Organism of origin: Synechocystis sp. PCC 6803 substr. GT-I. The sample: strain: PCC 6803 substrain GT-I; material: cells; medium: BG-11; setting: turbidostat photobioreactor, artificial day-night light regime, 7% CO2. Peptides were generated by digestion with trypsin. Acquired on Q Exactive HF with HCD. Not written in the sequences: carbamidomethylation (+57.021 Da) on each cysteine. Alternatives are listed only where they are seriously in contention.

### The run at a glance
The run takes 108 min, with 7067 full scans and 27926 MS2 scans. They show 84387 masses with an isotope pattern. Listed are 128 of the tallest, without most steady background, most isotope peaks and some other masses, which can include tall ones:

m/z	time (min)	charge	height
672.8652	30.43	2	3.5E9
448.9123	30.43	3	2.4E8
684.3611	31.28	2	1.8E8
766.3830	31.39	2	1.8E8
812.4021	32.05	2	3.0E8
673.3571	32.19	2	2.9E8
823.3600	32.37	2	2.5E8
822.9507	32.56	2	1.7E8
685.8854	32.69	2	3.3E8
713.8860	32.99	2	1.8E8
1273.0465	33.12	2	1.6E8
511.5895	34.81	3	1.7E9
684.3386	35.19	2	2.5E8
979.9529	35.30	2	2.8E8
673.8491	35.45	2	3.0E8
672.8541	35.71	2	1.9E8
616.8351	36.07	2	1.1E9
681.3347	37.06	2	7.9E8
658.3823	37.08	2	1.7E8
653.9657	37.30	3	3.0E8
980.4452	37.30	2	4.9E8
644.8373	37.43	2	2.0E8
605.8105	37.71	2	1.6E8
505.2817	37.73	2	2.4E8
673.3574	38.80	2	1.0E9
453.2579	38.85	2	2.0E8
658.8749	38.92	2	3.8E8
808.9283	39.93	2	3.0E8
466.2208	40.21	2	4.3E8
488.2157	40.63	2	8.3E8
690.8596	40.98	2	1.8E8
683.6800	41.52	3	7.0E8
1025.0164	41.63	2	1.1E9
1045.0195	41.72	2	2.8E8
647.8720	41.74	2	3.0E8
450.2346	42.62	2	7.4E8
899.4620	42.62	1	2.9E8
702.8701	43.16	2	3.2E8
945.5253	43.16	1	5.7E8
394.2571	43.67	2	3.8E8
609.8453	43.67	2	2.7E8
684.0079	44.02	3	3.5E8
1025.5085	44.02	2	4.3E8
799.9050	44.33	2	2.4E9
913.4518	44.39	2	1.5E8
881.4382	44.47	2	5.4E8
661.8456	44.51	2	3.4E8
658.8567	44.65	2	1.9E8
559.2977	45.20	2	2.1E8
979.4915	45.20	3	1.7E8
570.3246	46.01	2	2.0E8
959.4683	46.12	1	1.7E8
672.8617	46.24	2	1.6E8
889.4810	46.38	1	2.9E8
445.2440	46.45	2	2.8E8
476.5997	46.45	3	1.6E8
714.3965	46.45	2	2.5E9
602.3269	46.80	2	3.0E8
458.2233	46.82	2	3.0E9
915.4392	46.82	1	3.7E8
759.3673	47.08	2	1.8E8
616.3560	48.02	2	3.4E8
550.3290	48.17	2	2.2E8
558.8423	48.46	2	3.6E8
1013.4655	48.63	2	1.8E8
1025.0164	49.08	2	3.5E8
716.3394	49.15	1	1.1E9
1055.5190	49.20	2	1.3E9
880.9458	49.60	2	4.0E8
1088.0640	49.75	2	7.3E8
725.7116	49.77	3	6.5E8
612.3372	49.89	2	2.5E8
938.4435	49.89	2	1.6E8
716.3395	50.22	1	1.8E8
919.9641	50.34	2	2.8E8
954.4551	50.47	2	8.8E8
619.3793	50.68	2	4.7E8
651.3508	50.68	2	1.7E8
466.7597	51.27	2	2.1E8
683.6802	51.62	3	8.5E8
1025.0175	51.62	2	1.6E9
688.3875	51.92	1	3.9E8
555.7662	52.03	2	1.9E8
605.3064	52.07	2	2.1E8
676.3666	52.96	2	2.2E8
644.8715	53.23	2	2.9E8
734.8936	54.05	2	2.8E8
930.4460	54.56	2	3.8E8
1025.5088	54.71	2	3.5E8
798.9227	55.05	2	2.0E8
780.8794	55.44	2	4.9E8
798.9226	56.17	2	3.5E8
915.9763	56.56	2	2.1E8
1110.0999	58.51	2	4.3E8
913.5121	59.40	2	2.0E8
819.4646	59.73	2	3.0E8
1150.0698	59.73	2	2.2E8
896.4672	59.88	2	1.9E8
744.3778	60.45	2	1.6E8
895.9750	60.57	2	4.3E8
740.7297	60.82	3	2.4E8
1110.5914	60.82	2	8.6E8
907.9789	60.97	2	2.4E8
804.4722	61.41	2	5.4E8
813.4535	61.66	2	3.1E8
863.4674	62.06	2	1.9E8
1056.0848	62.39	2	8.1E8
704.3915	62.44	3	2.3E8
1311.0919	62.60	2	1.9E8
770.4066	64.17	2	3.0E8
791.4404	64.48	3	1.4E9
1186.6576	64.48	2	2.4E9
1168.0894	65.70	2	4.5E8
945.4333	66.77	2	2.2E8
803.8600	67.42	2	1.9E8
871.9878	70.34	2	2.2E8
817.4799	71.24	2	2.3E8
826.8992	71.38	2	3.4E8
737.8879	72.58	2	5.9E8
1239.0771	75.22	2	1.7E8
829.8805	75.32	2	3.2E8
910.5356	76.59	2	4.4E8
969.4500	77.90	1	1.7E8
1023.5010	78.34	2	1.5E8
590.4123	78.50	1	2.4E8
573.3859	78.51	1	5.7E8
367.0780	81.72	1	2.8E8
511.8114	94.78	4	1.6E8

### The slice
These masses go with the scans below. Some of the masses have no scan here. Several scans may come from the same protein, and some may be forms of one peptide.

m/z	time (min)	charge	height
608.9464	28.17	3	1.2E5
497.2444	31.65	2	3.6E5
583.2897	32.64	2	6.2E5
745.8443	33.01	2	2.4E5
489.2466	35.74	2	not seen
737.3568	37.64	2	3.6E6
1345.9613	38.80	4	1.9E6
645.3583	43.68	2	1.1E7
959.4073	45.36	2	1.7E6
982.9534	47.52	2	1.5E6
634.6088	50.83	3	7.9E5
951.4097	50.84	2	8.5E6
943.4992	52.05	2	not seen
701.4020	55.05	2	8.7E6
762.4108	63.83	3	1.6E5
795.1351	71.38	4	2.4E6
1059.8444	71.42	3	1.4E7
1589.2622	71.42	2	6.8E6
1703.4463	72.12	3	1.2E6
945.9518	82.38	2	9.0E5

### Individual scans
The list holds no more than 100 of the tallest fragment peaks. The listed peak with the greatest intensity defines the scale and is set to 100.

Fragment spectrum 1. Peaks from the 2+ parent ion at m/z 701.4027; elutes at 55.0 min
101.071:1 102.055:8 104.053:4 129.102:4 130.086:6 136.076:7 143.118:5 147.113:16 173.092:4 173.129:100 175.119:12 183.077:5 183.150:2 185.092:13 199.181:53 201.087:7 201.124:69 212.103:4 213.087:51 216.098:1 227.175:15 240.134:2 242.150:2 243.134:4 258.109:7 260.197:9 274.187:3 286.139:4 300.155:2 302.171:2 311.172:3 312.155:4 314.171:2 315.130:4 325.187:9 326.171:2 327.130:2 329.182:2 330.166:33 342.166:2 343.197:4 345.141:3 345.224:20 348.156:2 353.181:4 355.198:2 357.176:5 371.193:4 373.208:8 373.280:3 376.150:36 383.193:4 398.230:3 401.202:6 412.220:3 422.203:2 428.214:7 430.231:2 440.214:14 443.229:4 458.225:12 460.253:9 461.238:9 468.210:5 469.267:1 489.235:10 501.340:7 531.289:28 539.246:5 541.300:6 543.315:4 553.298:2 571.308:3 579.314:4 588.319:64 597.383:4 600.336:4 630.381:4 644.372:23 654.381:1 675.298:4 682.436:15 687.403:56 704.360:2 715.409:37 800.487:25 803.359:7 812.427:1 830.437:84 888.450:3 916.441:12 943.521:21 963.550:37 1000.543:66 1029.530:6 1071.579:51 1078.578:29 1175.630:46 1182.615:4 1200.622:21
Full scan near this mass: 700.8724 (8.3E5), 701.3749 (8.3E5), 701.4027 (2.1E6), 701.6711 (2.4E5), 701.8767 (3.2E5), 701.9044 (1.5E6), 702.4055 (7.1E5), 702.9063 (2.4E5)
Labelled peaks: 101.07 immonium Q; 102.06 immonium E; 129.10 y1-H2O+; 130.09 y1-NH3+; 136.08 immonium Y; 147.11 y1+; 199.18 a2+; 227.18 b2+; 260.20 y2+; 300.16 int LGE; 315.13 int GEQ; 326.17 int LPD; 353.18 int EQL-H2O; 371.19 int EQL; 373.28 y3+; 376.15 int PDY; 428.21 int LGEQ; 489.24 int LPDY; 501.34 y4+; 579.31 y10-H2O++; 588.32 y10++; 630.38 y5+; 675.30 int PDYLGE; 687.40 y6+; 715.41 b6+; 800.49 y7+; 963.55 y8+; 1029.53 b9+; 1078.58 y9+; 1175.63 y10+
Candidates: {"LLPDYLGEQLIK": 0.99}
From: Arginine--tRNA ligase (argS, Q55486)

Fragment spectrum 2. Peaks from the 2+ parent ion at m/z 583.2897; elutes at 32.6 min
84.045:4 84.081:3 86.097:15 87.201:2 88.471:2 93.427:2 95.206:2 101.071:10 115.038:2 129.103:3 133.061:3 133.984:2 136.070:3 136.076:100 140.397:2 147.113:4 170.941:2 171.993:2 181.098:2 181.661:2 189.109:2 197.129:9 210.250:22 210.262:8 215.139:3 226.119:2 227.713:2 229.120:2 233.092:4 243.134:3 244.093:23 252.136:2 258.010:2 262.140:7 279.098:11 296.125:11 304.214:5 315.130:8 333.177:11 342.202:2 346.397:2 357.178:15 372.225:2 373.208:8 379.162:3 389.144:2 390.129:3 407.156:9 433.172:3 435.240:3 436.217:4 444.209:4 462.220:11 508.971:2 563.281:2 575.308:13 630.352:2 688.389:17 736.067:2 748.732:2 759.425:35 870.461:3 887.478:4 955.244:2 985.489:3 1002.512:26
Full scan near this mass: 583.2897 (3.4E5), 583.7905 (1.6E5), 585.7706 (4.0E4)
Labelled peaks: 84.05 immonium E-H2O; 84.08 immonium K-NH3; 86.10 immonium L/I; 101.07 immonium Q; 129.10 y1-H2O+; 136.08 immonium Y; 147.11 y1+; 215.14 int IE-CO; 243.13 int IE; 244.09 int N(+0.98)Q; 262.14 y2+; 279.10 b2+; 315.13 int N(+0.98)QA; 333.18 y3+; 379.16 a3+; 389.14 b3-H2O+; 390.13 b3-NH3+; 407.16 b3+; 435.24 y8-H2O++; 444.21 y4-H2O+; 462.22 y4+; 575.31 y5+; 688.39 y6+; 759.43 y7+; 870.46 y8-NH3+; 887.48 y8+; 985.49 y9-NH3+; 1002.51 y9+
Candidates: {"YN(+0.98)QALIEADK": 0.99}
From: Sll1390 protein (sll1390, P74145)

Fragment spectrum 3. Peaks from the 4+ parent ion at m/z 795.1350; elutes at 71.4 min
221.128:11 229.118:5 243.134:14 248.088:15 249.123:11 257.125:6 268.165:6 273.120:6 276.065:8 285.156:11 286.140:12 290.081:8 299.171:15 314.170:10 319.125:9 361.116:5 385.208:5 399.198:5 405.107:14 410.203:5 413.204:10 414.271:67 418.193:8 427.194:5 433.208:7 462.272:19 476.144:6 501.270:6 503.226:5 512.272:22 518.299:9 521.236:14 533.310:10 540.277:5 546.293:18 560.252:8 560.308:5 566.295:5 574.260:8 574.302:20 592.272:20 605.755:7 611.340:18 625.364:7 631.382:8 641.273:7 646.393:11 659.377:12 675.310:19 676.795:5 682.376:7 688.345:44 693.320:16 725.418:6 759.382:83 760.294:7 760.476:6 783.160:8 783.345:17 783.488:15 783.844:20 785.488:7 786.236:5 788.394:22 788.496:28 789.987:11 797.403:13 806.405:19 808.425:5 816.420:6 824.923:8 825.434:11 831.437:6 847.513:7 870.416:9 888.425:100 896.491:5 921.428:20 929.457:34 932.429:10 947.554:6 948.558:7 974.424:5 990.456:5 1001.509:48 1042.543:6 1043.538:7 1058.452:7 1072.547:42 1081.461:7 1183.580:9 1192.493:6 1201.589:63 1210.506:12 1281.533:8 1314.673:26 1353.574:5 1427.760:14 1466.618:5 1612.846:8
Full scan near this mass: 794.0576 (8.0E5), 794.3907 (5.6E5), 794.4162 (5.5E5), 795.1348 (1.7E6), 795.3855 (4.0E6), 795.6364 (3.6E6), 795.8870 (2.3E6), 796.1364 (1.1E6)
Labelled peaks: 221.13 a2+; 229.12 int ID; 243.13 int IE; 249.12 b2+; 257.13 int GQA; 268.17 int PGI; 273.12 int SGQ; 276.07 int DC; 285.16 int ANV; 290.08 int CE; 299.17 int GQL; 314.17 int IEA; 361.12 int CEA; 385.21 int ALEA; 399.20 int NVGQ; 405.11 int DCE; 414.27 y4+; 476.14 int DCEA; 503.23 b5-H2O+; 521.24 b5+; 574.26 b6-H2O+; 574.30 y5+; 592.27 b6+; 675.31 b7-H2O+; 688.35 y6+; 693.32 b7+; 759.38 y7+; 788.39 b8-H2O+; 806.41 b8+; 870.42 y8-H2O+; 888.43 y8+; 921.43 b9+; 1001.51 y9+; 1072.55 y10+; 1081.46 b10+; 1183.58 y11-H2O+; 1192.49 b11-H2O+; 1201.59 y11+; 1210.51 b11+; 1281.53 b12+; 1314.67 y12+; 1427.76 y13+; 1466.62 b14+; 1612.85 y15+
Candidates: {"FTSGQATIDCEAANVGQLIEALEANCPGIK": 0.99}
From: Putative sulfur carrier protein slr0821 (slr0821, P74060)
Probably co-isolated: GDSLLDMPCGDGTLTSLLAPAFK [z=3] - 462.27 y4+; 533.31 y5+; 646.39 y6+; 947.55 y9+

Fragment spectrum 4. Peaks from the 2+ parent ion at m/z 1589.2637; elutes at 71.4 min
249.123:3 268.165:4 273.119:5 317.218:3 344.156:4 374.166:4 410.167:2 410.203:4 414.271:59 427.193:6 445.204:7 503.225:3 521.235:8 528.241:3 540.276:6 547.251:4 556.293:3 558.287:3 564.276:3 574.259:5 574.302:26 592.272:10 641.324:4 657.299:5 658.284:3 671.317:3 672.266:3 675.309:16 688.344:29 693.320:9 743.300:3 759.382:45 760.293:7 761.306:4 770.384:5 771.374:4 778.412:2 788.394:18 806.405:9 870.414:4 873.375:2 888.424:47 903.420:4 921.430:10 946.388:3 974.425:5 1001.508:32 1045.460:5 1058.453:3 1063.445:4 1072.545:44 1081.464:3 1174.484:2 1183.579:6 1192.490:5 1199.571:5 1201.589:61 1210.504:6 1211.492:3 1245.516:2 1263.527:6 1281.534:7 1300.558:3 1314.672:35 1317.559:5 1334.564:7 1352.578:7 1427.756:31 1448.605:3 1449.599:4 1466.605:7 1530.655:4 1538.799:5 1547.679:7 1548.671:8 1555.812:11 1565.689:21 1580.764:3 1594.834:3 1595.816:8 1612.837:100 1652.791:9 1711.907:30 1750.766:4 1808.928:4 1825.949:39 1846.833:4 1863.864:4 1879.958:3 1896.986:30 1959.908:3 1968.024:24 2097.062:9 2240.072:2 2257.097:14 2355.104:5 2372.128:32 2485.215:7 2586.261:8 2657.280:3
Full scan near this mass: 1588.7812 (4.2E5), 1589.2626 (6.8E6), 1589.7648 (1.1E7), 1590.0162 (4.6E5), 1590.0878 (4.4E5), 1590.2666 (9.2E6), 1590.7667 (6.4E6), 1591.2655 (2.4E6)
Same neutral mass as scan 3, in a different charge state and at about the same time. The peaks in common include scan 3's y7+, y8+, y9+, y10+, y11+, y12+, y13+ and y15+.
Labelled peaks: 249.12 b2+; 268.17 int PGI; 273.12 int SGQ; 317.22 y3+; 344.16 int SGQA; 374.17 int TSGQ; 414.27 y4+; 503.23 b5-H2O+; 521.24 b5+; 564.28 a6+; 574.26 b6-H2O+; 574.30 y5+; 592.27 b6+; 671.32 y6-NH3+; 675.31 b7-H2O+; 688.34 y6+; 693.32 b7+; 759.38 y7+; 778.41 a8+; 788.39 b8-H2O+; 806.41 b8+; 870.41 y8-H2O+; 888.42 y8+; 903.42 b9-H2O+; 921.43 b9+; 1001.51 y9+; 1063.45 b10-H2O+; 1072.55 y10+; 1081.46 b10+; 1183.58 y11-H2O+; 1192.49 b11-H2O+; 1201.59 y11+; 1210.50 b11+; 1263.53 b12-H2O+; 1281.53 b12+; 1314.67 y12+; 1334.56 b13-H2O+; 1352.58 b13+; 1427.76 y13+; 1448.61 b14-H2O+; 1449.60 b14-NH3+; 1538.80 y14-NH3+; 1547.68 b15-H2O+; 1548.67 b15-NH3+; 1555.81 y14+; 1565.69 b15+; 1594.83 y15-H2O+; 1595.82 y15-NH3+; 1612.84 y15+; 1711.91 y16+; 1750.77 b17+; 1808.93 y17-NH3+; 1825.95 y17+; 1846.83 b18-NH3+; 1863.86 b18+; 1879.96 y18-NH3+; 1896.99 y18+; 1959.91 b19-NH3+; 1968.02 y19+; 2097.06 y20+; 2240.07 y21-NH3+; 2257.10 y21+; 2355.10 y22-NH3+; 2372.13 y22+; 2485.22 y23+; 2586.26 y24+; 2657.28 y25+
Candidates: {"FTSGQATIDCEAANVGQLIEALEANCPGIK": 0.99}
From: Putative sulfur carrier protein slr0821 (slr0821, P74060)

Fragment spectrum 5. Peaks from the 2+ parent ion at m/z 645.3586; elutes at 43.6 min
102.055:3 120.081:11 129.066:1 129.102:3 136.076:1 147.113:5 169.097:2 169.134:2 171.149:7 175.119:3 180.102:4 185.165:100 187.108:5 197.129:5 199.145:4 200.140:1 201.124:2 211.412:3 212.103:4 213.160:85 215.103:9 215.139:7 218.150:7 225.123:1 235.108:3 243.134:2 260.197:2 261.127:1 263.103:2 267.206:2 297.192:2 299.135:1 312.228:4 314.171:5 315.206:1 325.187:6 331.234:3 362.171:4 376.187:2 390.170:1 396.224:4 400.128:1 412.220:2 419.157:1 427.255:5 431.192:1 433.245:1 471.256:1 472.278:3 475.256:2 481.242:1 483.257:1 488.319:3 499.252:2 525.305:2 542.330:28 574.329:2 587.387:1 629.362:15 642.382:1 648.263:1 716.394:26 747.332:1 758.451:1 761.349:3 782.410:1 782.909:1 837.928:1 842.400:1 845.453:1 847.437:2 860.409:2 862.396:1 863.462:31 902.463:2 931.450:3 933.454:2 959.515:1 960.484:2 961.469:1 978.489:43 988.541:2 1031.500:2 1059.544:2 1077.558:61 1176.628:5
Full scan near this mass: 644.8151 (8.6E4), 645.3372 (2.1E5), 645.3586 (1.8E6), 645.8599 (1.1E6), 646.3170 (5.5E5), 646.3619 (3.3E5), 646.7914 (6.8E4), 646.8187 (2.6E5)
Labelled peaks: 120.08 immonium F; 129.10 y1-H2O+; 147.11 y1+; 171.15 int VV-CO; 185.17 a2+; 187.11 int VD-CO; 199.15 int VV; 200.14 y2-H2O+; 201.12 y2-NH3+; 212.10 int PN; 213.16 b2+; 215.10 int VD; 218.15 y2+; 235.11 int FS; 263.10 int DF; 299.14 int SPN; 312.23 b3+; 314.17 int VVD; 325.19 int PNI; 331.23 y3+; 362.17 int VDF; 396.22 int PNIA; 412.22 int SPNI; 427.26 b4+; 525.31 y5-NH3+; 542.33 y5+; 574.33 b5+; 629.36 y6+; 716.39 y7+; 863.46 y8+; 960.48 y9-H2O+; 961.47 y9-NH3+; 978.49 y9+; 1059.54 y10-H2O+; 1077.56 y10+; 1176.63 y11+
Candidates: {"IVVDFSSPNIAK": 0.99}
From: Arginine--tRNA ligase (argS, Q55486)

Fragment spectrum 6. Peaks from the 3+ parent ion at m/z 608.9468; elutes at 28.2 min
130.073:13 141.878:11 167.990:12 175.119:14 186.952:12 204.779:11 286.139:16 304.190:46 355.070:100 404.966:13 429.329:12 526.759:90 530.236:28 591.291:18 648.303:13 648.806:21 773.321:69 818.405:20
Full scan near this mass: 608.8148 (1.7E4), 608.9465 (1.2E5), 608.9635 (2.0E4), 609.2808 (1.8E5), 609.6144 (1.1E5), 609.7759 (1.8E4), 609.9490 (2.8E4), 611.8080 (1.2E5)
Labelled peaks: 175.12 y1+; 526.76 y8++; 530.24 b4+; 648.30 y10++; 648.81 y10++ iso1; 773.32 b6+
Candidates: {"(-17.03)-QRFDQDEQFRETSR": 0.60, "something unlisted": 0.40}
From: Arginine--tRNA ligase (argS, Q55486), if the peptide is right

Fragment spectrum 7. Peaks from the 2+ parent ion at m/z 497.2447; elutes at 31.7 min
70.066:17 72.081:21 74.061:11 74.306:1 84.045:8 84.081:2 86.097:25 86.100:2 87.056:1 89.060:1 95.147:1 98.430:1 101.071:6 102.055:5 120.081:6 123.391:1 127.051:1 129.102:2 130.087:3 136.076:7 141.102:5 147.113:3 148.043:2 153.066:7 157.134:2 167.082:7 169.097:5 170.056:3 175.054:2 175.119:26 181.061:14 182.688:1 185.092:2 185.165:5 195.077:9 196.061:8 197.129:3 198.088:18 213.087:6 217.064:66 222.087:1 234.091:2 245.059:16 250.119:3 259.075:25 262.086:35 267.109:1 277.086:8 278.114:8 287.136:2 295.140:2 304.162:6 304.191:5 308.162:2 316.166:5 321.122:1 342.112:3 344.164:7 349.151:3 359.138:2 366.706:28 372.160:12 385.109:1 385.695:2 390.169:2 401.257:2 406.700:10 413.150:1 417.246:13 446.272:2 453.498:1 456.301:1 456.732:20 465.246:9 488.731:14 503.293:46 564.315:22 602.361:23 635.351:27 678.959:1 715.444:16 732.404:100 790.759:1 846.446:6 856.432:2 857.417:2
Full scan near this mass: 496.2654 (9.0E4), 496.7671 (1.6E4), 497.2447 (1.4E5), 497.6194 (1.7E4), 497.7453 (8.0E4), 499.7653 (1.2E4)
Labelled peaks: 70.07 immonium P; 84.05 immonium E-H2O; 86.10 immonium L/I; 87.06 immonium N; 102.06 immonium E; 120.08 immonium F; 141.10 int PA-CO; 169.10 int PA; 175.12 y1+; 198.09 b2-CH4SO+; 234.09 a2+; 245.06 b2-NH3+; 262.09 b2+; 287.14 y2-NH3+; 295.14 b3-CH4SO+; 304.16 y2+; 316.17 int PAF; 342.11 b3-NH3+; 359.14 b3+; 366.71 y6++; 413.15 b4-NH3+; 417.25 y3+; 465.25 parent-CH4SO++; 488.73 parent-NH3++; 564.32 y4+; 635.35 y5+; 732.40 y6+; 846.45 y7+
Candidates: {"M(+15.99)NPAFLER": 0.99}
From: Probable ATP-dependent transporter slr0075 (slr0075, Q55791)

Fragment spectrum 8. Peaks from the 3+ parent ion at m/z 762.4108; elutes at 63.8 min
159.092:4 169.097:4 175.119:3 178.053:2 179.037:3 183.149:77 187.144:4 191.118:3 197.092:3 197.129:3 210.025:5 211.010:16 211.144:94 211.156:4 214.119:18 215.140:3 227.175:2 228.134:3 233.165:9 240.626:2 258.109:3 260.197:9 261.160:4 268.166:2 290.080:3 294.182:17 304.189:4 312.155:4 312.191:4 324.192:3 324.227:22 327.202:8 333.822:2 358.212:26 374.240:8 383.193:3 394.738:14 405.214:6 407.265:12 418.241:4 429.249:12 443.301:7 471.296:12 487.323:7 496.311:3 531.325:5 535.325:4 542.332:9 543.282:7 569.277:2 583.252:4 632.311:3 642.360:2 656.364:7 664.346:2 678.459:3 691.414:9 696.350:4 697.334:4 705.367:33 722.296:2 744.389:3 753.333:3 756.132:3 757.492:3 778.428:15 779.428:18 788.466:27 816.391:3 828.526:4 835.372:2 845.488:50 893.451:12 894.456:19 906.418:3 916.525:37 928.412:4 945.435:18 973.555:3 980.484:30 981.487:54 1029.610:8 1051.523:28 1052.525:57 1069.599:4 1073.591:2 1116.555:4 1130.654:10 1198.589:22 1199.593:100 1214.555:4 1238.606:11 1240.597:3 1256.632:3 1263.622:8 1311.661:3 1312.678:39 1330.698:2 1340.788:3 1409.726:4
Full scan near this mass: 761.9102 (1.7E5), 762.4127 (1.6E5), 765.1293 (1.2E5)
Labelled peaks: 197.09 b2-NH3+; 214.12 b2+; 260.20 y2+; 294.18 int PLT-H2O; 312.19 int PLT; 327.20 b3+; 374.24 y3+; 394.74 y7++; 487.32 y4+; 496.31 int PLTIA; 543.28 b5+; 642.36 int PGFINI; 656.36 b6+; 691.41 y6+; 788.47 y7+; 816.39 b7+; 845.49 y8+; 916.53 y9+; 928.41 b8-NH3+; 945.44 b8+; 1029.61 y10+; 1130.65 y11+; 1238.61 b11-H2O+; 1340.79 y13+
Candidates: {"VNLSEICEPLTIAGPGFINIK": 0.99}
From: Arginine--tRNA ligase (argS, Q55486)

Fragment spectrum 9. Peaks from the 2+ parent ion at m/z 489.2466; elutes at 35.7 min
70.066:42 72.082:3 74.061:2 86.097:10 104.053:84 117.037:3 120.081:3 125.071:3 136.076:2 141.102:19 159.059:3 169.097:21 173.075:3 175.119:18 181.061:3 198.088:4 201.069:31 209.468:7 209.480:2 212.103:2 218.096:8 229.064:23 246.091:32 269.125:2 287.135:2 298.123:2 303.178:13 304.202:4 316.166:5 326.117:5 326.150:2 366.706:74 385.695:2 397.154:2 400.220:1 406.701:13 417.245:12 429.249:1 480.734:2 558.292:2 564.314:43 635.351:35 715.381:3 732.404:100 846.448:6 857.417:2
Compared with scan 7, the neutral mass is about 16.00 Da lighter. Recurring here: scan 7's y1+, y3+, y4+, y5+, y6+, y6++ and y7+. Shifted by that mass: that scan's b2+ to 246.09.
Labelled peaks: 70.07 immonium P; 86.10 immonium L/I; 104.05 immonium M; 120.08 immonium F; 141.10 int PA-CO; 169.10 int PA; 175.12 y1+; 212.10 int NP; 218.10 a2+; 229.06 b2-NH3+; 246.09 b2+; 287.14 y2-NH3+; 316.17 int PAF; 326.12 b3-NH3+; 366.71 y6++; 397.15 b4-NH3+; 400.22 y3-NH3+; 417.25 y3+; 429.25 int PAFL; 480.73 parent-NH3++; 558.29 int PAFLE; 564.31 y4+; 635.35 y5+; 715.38 y6-NH3+; 732.40 y6+; 846.45 y7+
Candidates: {"MNPAFLER": 0.99}
From: Probable ATP-dependent transporter slr0075 (slr0075, Q55791)

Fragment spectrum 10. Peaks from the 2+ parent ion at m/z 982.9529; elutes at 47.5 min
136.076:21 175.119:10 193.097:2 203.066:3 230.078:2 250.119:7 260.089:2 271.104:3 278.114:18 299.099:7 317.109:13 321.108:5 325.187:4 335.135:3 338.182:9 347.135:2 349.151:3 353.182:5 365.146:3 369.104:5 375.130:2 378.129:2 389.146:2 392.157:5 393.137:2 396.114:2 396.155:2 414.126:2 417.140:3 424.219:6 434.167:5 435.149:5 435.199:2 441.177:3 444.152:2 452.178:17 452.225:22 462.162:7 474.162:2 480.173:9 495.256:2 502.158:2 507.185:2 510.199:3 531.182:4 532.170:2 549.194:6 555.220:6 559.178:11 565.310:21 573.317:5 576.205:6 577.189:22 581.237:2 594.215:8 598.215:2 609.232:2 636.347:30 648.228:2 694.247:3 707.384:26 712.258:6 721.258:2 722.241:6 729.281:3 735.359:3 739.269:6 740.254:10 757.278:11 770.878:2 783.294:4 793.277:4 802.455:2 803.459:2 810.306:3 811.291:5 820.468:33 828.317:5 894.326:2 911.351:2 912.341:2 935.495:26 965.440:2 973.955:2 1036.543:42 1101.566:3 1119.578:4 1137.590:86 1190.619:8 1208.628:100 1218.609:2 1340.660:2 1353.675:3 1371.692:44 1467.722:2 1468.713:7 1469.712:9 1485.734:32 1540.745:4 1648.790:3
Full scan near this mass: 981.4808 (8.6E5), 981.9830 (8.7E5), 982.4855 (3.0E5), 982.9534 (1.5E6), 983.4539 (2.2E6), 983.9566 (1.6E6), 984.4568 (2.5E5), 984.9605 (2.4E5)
Labelled peaks: 136.08 immonium Y; 175.12 y1+; 203.07 b2+; 230.08 int DGG; 250.12 int YN-CO; 260.09 b3+; 278.11 int YN; 299.10 b4-H2O+; 317.11 b4+; 335.14 int GYN; 338.18 y2+; 349.15 int NYA; 392.16 int GGYN; 393.14 int DGGY; 435.20 y3-NH3+; 441.18 int YNY; 452.18 a5+; 452.23 y3+; 462.16 b5-H2O+; 480.17 b5+; 565.31 y4+; 576.21 b6-H2O+; 577.19 b6-NH3+; 594.22 b6+; 636.35 y5+; 707.38 y6+; 729.28 a7+; 739.27 b7-H2O+; 740.25 b7-NH3+; 757.28 b7+; 810.31 b8-H2O+; 811.29 b8-NH3+; 820.47 y7+; 828.32 b8+; 911.35 b9-H2O+; 912.34 b9-NH3+; 935.50 y8+; 973.96 parent-H2O++; 1036.54 y9+; 1119.58 y10-H2O+; 1137.59 y10+; 1190.62 y11-H2O+; 1208.63 y11+; 1353.68 y12-H2O+; 1371.69 y12+; 1467.72 y13-H2O+; 1468.71 y13-NH3+; 1469.71 y13-NH3+ iso1; 1485.73 y13+; 1648.79 y14+
Candidates: {"SDGGYNYATTDLAALNYR": 0.99}
From: Arginine--tRNA ligase (argS, Q55486)

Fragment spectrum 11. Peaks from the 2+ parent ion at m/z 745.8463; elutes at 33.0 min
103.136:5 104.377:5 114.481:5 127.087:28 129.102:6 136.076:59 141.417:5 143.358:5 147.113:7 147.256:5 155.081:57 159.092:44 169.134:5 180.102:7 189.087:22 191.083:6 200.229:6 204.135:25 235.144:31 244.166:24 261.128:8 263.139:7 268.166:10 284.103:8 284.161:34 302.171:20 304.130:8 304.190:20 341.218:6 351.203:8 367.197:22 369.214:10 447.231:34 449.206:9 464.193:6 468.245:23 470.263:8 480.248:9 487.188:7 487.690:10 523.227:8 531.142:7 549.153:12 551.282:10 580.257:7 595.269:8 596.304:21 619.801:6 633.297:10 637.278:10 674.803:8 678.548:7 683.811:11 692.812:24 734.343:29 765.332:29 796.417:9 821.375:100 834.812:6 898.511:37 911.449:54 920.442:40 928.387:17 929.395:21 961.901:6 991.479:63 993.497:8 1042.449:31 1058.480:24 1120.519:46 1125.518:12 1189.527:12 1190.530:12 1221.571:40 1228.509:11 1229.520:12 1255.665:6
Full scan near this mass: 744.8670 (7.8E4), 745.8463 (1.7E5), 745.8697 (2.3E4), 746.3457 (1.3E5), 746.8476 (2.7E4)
Labelled peaks: 129.10 y1-H2O+; 136.08 immonium Y; 147.11 y1+; 189.09 b2+; 204.14 y2+; 284.16 b3-H2O+; 302.17 b3+; 367.20 y3+; 468.25 y4+; 580.26 b5+; 595.27 y10++; 596.30 y5+; 796.42 y7+; 911.45 y8+; 1058.48 y9+; 1189.53 y10+; 1190.53 y10+ iso1
Candidates: {"TSIMM(+15.99)N(+0.98)TVQTYGK": 0.90, "TSIM(+15.99)MN(+0.98)TVQTYGK": 0.05}
Localization is not certain.
From: Slr0607 protein (slr0607, P74754)

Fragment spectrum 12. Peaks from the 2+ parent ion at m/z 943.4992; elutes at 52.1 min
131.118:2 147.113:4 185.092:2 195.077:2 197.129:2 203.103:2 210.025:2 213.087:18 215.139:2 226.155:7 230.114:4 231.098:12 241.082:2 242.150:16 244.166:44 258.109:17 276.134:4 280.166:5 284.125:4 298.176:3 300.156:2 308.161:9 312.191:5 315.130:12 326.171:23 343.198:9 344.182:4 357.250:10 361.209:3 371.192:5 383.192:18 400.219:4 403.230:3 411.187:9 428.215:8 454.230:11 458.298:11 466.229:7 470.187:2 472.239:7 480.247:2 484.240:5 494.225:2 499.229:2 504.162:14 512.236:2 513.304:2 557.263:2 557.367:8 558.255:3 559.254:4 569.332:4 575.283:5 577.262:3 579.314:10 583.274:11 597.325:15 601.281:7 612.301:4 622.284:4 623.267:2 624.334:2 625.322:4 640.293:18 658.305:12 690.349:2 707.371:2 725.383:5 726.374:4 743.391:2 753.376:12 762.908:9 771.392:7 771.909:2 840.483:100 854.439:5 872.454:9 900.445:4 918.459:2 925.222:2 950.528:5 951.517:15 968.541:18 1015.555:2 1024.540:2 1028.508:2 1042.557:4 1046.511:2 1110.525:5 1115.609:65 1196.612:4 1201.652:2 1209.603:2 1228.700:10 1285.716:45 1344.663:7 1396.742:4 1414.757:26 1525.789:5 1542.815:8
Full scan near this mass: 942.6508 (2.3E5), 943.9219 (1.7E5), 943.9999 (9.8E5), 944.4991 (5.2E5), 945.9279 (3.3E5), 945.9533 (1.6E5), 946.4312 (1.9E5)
Labelled peaks: 147.11 y1+; 197.13 int TI-H2O; 203.10 a2+; 213.09 b2-H2O+; 215.14 int TI; 226.16 y2-H2O+; 230.11 int QE-CO; 231.10 b2+; 242.15 int IQ; 244.17 y2+; 258.11 int QE; 276.13 int FQ; 284.13 int PGE; 300.16 int EGI; 312.19 int TLP; 315.13 int QEG; 326.17 b3-H2O+; 343.20 int TIQ; 344.18 b3+; 357.25 y3+; 371.19 int IQE; 383.19 int PGEV; 428.22 int IQEG; 454.23 b4-H2O+; 458.30 y4+; 472.24 b4+; 484.24 int PGEVT; 557.37 y5+; 583.27 b5-H2O+; 597.33 int PGEVTL; 601.28 b5+; 640.29 b6-H2O+; 658.31 b6+; 743.39 a7+; 753.38 b7-H2O+; 762.91 y14-H2O++; 771.39 b7+; 771.91 y14++; 840.48 y8+; 900.45 b8-H2O+; 918.46 b8+; 950.53 y9-H2O+; 951.52 y9-NH3+; 968.54 y9+; 1028.51 b9-H2O+; 1046.51 b9+; 1115.61 y10+; 1228.70 y11+; 1285.72 y12+; 1396.74 y13-H2O+; 1414.76 y13+; 1525.79 y14-NH3+; 1542.82 y14+
Candidates: {"ETIQEGIFQPGEVTLPK": 0.99}
From: peptidoglycan lytic exotransglycosylase (mltA, Q55666)

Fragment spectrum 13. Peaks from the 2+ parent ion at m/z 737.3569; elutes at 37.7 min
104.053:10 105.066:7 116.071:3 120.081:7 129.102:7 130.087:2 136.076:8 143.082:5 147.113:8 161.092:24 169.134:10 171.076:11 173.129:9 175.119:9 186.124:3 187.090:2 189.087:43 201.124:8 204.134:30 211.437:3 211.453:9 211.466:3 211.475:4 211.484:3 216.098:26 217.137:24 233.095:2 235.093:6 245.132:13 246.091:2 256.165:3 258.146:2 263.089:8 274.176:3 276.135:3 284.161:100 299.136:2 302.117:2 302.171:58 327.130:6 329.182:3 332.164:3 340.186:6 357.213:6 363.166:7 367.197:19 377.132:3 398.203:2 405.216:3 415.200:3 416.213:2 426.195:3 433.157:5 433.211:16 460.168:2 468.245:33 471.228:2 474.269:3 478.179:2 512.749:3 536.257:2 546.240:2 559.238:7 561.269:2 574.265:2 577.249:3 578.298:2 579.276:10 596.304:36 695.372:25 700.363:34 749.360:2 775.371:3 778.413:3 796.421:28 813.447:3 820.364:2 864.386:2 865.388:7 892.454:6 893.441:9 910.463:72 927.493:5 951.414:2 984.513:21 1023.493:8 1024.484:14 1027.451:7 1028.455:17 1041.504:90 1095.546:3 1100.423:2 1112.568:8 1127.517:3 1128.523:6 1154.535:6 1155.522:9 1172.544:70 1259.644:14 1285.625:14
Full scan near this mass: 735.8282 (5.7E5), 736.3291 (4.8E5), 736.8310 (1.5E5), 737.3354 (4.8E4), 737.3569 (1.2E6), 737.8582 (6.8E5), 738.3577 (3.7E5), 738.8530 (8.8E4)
Relative to scan 11, the neutral mass is about 16.98 Da lighter. Recurring here: that scan's b2+, b3+, y1+, y2+, y3+, y4+, y5+ and y7+. Shifted by that mass: that scan's y9+ to 1041.50, y10+ to 1172.54.
Labelled peaks: 104.05 immonium M; 129.10 y1-H2O+; 130.09 y1-NH3+; 136.08 immonium Y; 147.11 y1+; 161.09 a2+; 171.08 b2-H2O+; 173.13 int SI-CO; 186.12 y2-H2O+; 189.09 b2+; 201.12 int SI; 204.13 y2+; 216.10 int NT; 217.14 int IM-CO; 235.09 int MM-CO; 245.13 int IM; 246.09 int MN; 263.09 int MM; 274.18 a3+; 284.16 b3-H2O+; 302.17 b3+; 329.18 int TVQ; 332.16 int SIM; 367.20 y3+; 377.13 int MMN; 405.22 a4+; 415.20 b4-H2O+; 433.21 b4+; 468.25 y4+; 478.18 int MMNT; 546.24 b5-H2O+; 578.30 y5-H2O+; 579.28 y5-NH3+; 596.30 y5+; 695.37 y6+; 778.41 y7-H2O+; 796.42 y7+; 892.45 y8-H2O+; 893.44 y8-NH3+; 910.46 y8+; 1023.49 y9-H2O+; 1024.48 y9-NH3+; 1041.50 y9+; 1154.54 y10-H2O+; 1155.52 y10-NH3+; 1172.54 y10+; 1285.63 y11+
Candidates: {"TSIMMNTVQTYGK": 0.99}
From: Slr0607 protein (slr0607, P74754)

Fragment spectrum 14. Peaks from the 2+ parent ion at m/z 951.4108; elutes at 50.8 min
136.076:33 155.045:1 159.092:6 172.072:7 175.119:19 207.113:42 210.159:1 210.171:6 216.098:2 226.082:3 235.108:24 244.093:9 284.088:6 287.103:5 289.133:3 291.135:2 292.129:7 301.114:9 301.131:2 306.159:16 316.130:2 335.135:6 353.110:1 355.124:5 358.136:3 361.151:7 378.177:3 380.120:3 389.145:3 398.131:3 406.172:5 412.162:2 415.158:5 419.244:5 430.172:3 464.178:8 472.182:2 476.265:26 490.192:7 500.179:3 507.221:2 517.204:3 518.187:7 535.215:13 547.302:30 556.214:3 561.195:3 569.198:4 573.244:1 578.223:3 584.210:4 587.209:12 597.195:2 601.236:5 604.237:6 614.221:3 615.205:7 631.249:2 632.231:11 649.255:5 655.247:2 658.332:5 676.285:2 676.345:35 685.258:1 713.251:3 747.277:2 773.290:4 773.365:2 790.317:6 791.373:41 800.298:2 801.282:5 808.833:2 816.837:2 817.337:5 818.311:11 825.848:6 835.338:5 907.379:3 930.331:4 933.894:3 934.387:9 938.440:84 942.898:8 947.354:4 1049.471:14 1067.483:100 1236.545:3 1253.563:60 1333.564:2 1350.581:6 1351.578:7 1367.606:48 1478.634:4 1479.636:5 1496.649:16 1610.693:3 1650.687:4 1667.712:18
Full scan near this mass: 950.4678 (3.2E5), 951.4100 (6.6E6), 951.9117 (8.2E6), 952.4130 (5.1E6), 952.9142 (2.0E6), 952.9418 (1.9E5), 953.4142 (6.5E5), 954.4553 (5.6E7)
Labelled peaks: 136.08 immonium Y; 159.09 immonium W; 172.07 int GN; 175.12 y1+; 207.11 a2+; 216.10 int NE-CO; 226.08 int NE-H2O; 235.11 b2+; 244.09 int NE; 289.13 y2-NH3+; 292.13 b3+; 301.11 int GNE; 301.13 int NW; 306.16 y2+; 316.13 int WE; 335.14 int YGN; 358.14 int NEN; 378.18 a4+; 389.15 b4-NH3+; 406.17 b4+; 412.16 int ENW-H2O; 415.16 int GNEN; 419.24 y3+; 430.17 int ENW; 464.18 int YGNE; 476.27 y4+; 507.22 a5+; 517.20 b5-H2O+; 518.19 b5-NH3+; 535.22 b5+; 547.30 y5+; 578.22 int WEFD; 631.25 b6-H2O+; 632.23 b6-NH3+; 649.26 b6+; 658.33 y6-H2O+; 676.35 y6+; 773.37 y7-H2O+; 791.37 y7+; 818.31 b7-NH3+; 825.85 y14-NH3++; 835.34 b7+; 907.38 y15-NH3++; 938.44 y8+; 942.90 parent-NH3++; 947.35 b8-NH3+; 1049.47 y9-H2O+; 1067.48 y9+; 1236.55 y10-NH3+; 1253.56 y10+; 1350.58 y11-NH3+; 1351.58 y11-NH3+ iso1; 1367.61 y11+; 1478.63 y12-H2O+; 1479.64 y12-H2O+ iso1; 1496.65 y12+; 1610.69 y13+; 1650.69 y14-NH3+; 1667.71 y14+
Candidates: {"AYGNENWEFDEAGLMR": 0.99}
From: Sll0781 protein (sll0781, Q55953)

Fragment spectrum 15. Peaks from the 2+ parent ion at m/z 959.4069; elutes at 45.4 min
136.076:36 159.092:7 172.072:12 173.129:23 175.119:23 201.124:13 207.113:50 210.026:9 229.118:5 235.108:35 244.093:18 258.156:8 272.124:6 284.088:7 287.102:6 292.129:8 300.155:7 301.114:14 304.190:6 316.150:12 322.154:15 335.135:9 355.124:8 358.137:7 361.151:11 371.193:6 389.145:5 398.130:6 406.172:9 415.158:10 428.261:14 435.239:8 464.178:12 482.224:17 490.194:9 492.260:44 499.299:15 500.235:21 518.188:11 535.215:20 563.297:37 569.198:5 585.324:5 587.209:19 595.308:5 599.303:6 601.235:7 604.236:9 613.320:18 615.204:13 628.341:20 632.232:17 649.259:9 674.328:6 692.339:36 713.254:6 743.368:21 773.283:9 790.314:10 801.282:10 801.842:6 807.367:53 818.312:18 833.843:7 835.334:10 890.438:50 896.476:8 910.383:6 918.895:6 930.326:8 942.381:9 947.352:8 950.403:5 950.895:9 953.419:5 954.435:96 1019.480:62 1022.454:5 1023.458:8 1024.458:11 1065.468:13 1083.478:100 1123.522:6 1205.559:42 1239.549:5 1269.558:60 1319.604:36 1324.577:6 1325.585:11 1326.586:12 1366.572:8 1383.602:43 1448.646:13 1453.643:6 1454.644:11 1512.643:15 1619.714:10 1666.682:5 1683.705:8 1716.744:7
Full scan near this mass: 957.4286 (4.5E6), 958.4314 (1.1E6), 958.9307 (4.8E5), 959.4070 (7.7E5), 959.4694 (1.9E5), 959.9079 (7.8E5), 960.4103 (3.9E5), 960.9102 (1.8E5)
Against scan 14, the neutral mass is about 15.99 Da heavier. The peaks in common include that scan's b2+, b3+, b4+, b5+, b6+, b7+ and y1+. Shifted by that mass: that scan's y2+ to 322.15, y3+ to 435.24, y4+ to 492.26, y5+ to 563.30, y6+ to 692.34.
Labelled peaks: 136.08 immonium Y; 159.09 immonium W; 172.07 int GN; 175.12 y1+; 207.11 a2+; 235.11 b2+; 244.09 int NE; 258.16 y2-CH4SO+; 292.13 b3+; 301.11 int GNE; 322.15 y2+; 335.14 int YGN; 358.14 int NEN; 371.19 int EAGL; 389.15 b4-NH3+; 406.17 b4+; 415.16 int GNEN; 428.26 y4-CH4SO+; 435.24 y3+; 464.18 int YGNE; 492.26 y4+; 499.30 y5-CH4SO+; 518.19 b5-NH3+; 535.22 b5+; 563.30 y5+; 628.34 y6-CH4SO+; 632.23 b6-NH3+; 649.26 b6+; 674.33 y6-H2O+; 692.34 y6+; 743.37 y7-CH4SO+; 807.37 y7+; 818.31 b7-NH3+; 833.84 y14-NH3++; 835.33 b7+; 890.44 y8-CH4SO+; 947.35 b8-NH3+; 950.40 parent-H2O++; 950.90 parent-NH3++; 954.44 y8+; 1019.48 y9-CH4SO+; 1065.47 y9-H2O+; 1083.48 y9+; 1205.56 y10-CH4SO+; 1269.56 y10+; 1319.60 y11-CH4SO+; 1366.57 y11-NH3+; 1383.60 y11+; 1448.65 y12-CH4SO+; 1512.64 y12+; 1619.71 y14-CH4SO+; 1666.68 y14-NH3+; 1683.71 y14+
Candidates: {"AYGNENWEFDEAGLM(+15.99)R": 0.99}
From: Sll0781 protein (sll0781, Q55953)

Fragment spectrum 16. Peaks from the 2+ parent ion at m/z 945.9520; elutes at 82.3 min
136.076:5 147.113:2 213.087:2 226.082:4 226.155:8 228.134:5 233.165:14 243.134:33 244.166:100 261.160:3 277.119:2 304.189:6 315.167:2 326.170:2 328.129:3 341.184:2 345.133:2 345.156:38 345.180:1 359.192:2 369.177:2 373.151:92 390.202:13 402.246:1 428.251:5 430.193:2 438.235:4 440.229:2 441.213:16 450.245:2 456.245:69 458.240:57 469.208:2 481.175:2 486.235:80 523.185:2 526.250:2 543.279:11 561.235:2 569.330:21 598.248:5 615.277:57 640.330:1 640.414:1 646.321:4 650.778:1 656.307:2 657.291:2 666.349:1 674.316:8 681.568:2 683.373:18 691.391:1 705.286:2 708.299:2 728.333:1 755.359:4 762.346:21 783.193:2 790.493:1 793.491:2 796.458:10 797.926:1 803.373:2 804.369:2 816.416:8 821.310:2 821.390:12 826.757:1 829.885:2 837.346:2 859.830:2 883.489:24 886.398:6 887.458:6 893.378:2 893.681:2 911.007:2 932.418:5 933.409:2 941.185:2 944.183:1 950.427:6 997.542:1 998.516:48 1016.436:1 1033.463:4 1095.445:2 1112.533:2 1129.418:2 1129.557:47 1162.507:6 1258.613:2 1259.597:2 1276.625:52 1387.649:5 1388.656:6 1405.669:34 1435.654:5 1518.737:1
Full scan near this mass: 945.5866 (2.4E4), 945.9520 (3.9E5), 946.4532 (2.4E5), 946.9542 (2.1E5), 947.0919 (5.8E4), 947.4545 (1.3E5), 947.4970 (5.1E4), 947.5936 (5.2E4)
Labelled peaks: 147.11 y1+; 213.09 int PD; 226.08 b2+; 226.16 y2-H2O+; 228.13 int LN; 233.17 int FI-CO; 243.13 int IE; 244.17 y2+; 261.16 int FI; 277.12 int EF; 315.17 int SLN; 326.17 int LPD; 341.18 y3-H2O+; 345.16 a3+; 359.19 y3+; 373.15 b3+; 390.20 int FIE; 428.25 int SLNL; 430.19 int DSLN; 438.24 y4-H2O+; 456.25 y4+; 458.24 a4+; 469.21 b4-NH3+; 481.18 int FMDS; 486.24 b4+; 523.19 int EFMD; 569.33 y5+; 598.25 b5-NH3+; 615.28 b5+; 666.35 y6-NH3+; 683.37 y6+; 762.35 b6+; 796.46 y7+; 883.49 y8+; 893.38 b7+; 998.52 y9+; 1095.45 b9+; 1112.53 y10-NH3+; 1129.56 y10+; 1258.61 y11-H2O+; 1259.60 y11-NH3+; 1276.63 y11+; 1387.65 y12-H2O+; 1388.66 y12-H2O+ iso1; 1405.67 y12+; 1435.65 b12+
Candidates: {"(-17.03)-QNFIEFMDSLNLPDPK": 0.99}
From: Slr1259 protein (slr1259, P73799)

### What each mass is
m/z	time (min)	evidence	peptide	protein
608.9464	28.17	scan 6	(-17.03)-QRFDQDEQFRETSR (uncertain)	argS, if the peptide is right
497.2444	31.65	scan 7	M(+15.99)NPAFLER	slr0075
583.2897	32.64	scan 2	YN(+0.98)QALIEADK	Sll1390 protein (P74145)
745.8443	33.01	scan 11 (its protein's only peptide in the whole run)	TSIMM(+15.99)N(+0.98)TVQTYGK (site uncertain)	Slr0607 protein (P74754) (rests on one peptide)
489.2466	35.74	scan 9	MNPAFLER	slr0075
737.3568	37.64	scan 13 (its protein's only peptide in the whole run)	TSIMMNTVQTYGK	Slr0607 protein (P74754) (rests on one peptide)
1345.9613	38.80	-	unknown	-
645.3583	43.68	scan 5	IVVDFSSPNIAK	argS
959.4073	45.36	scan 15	AYGNENWEFDEAGLM(+15.99)R	Sll0781 protein (Q55953)
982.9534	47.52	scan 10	SDGGYNYATTDLAALNYR	argS
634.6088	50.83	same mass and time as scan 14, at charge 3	AYGNENWEFDEAGLMR	Sll0781 protein (Q55953)
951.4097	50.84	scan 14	AYGNENWEFDEAGLMR	Sll0781 protein (Q55953)
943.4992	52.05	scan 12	ETIQEGIFQPGEVTLPK	mltA
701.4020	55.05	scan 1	LLPDYLGEQLIK	argS
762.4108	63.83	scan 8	VNLSEICEPLTIAGPGFINIK	argS
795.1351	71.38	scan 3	FTSGQATIDCEAANVGQLIEALEANCPGIK	slr0821
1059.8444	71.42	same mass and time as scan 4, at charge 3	FTSGQATIDCEAANVGQLIEALEANCPGIK	slr0821
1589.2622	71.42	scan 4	FTSGQATIDCEAANVGQLIEALEANCPGIK	slr0821
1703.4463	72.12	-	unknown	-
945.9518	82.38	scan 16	(-17.03)-QNFIEFMDSLNLPDPK	Slr1259 protein (P73799)

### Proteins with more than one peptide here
- Scans 1, 5, 8 and 10: 4 peptides of Arginine--tRNA ligase (argS, Q55486). These scans cover residues 69-101, 119-130 and 311-328 of its 584 residues. Scan 6 may belong here too.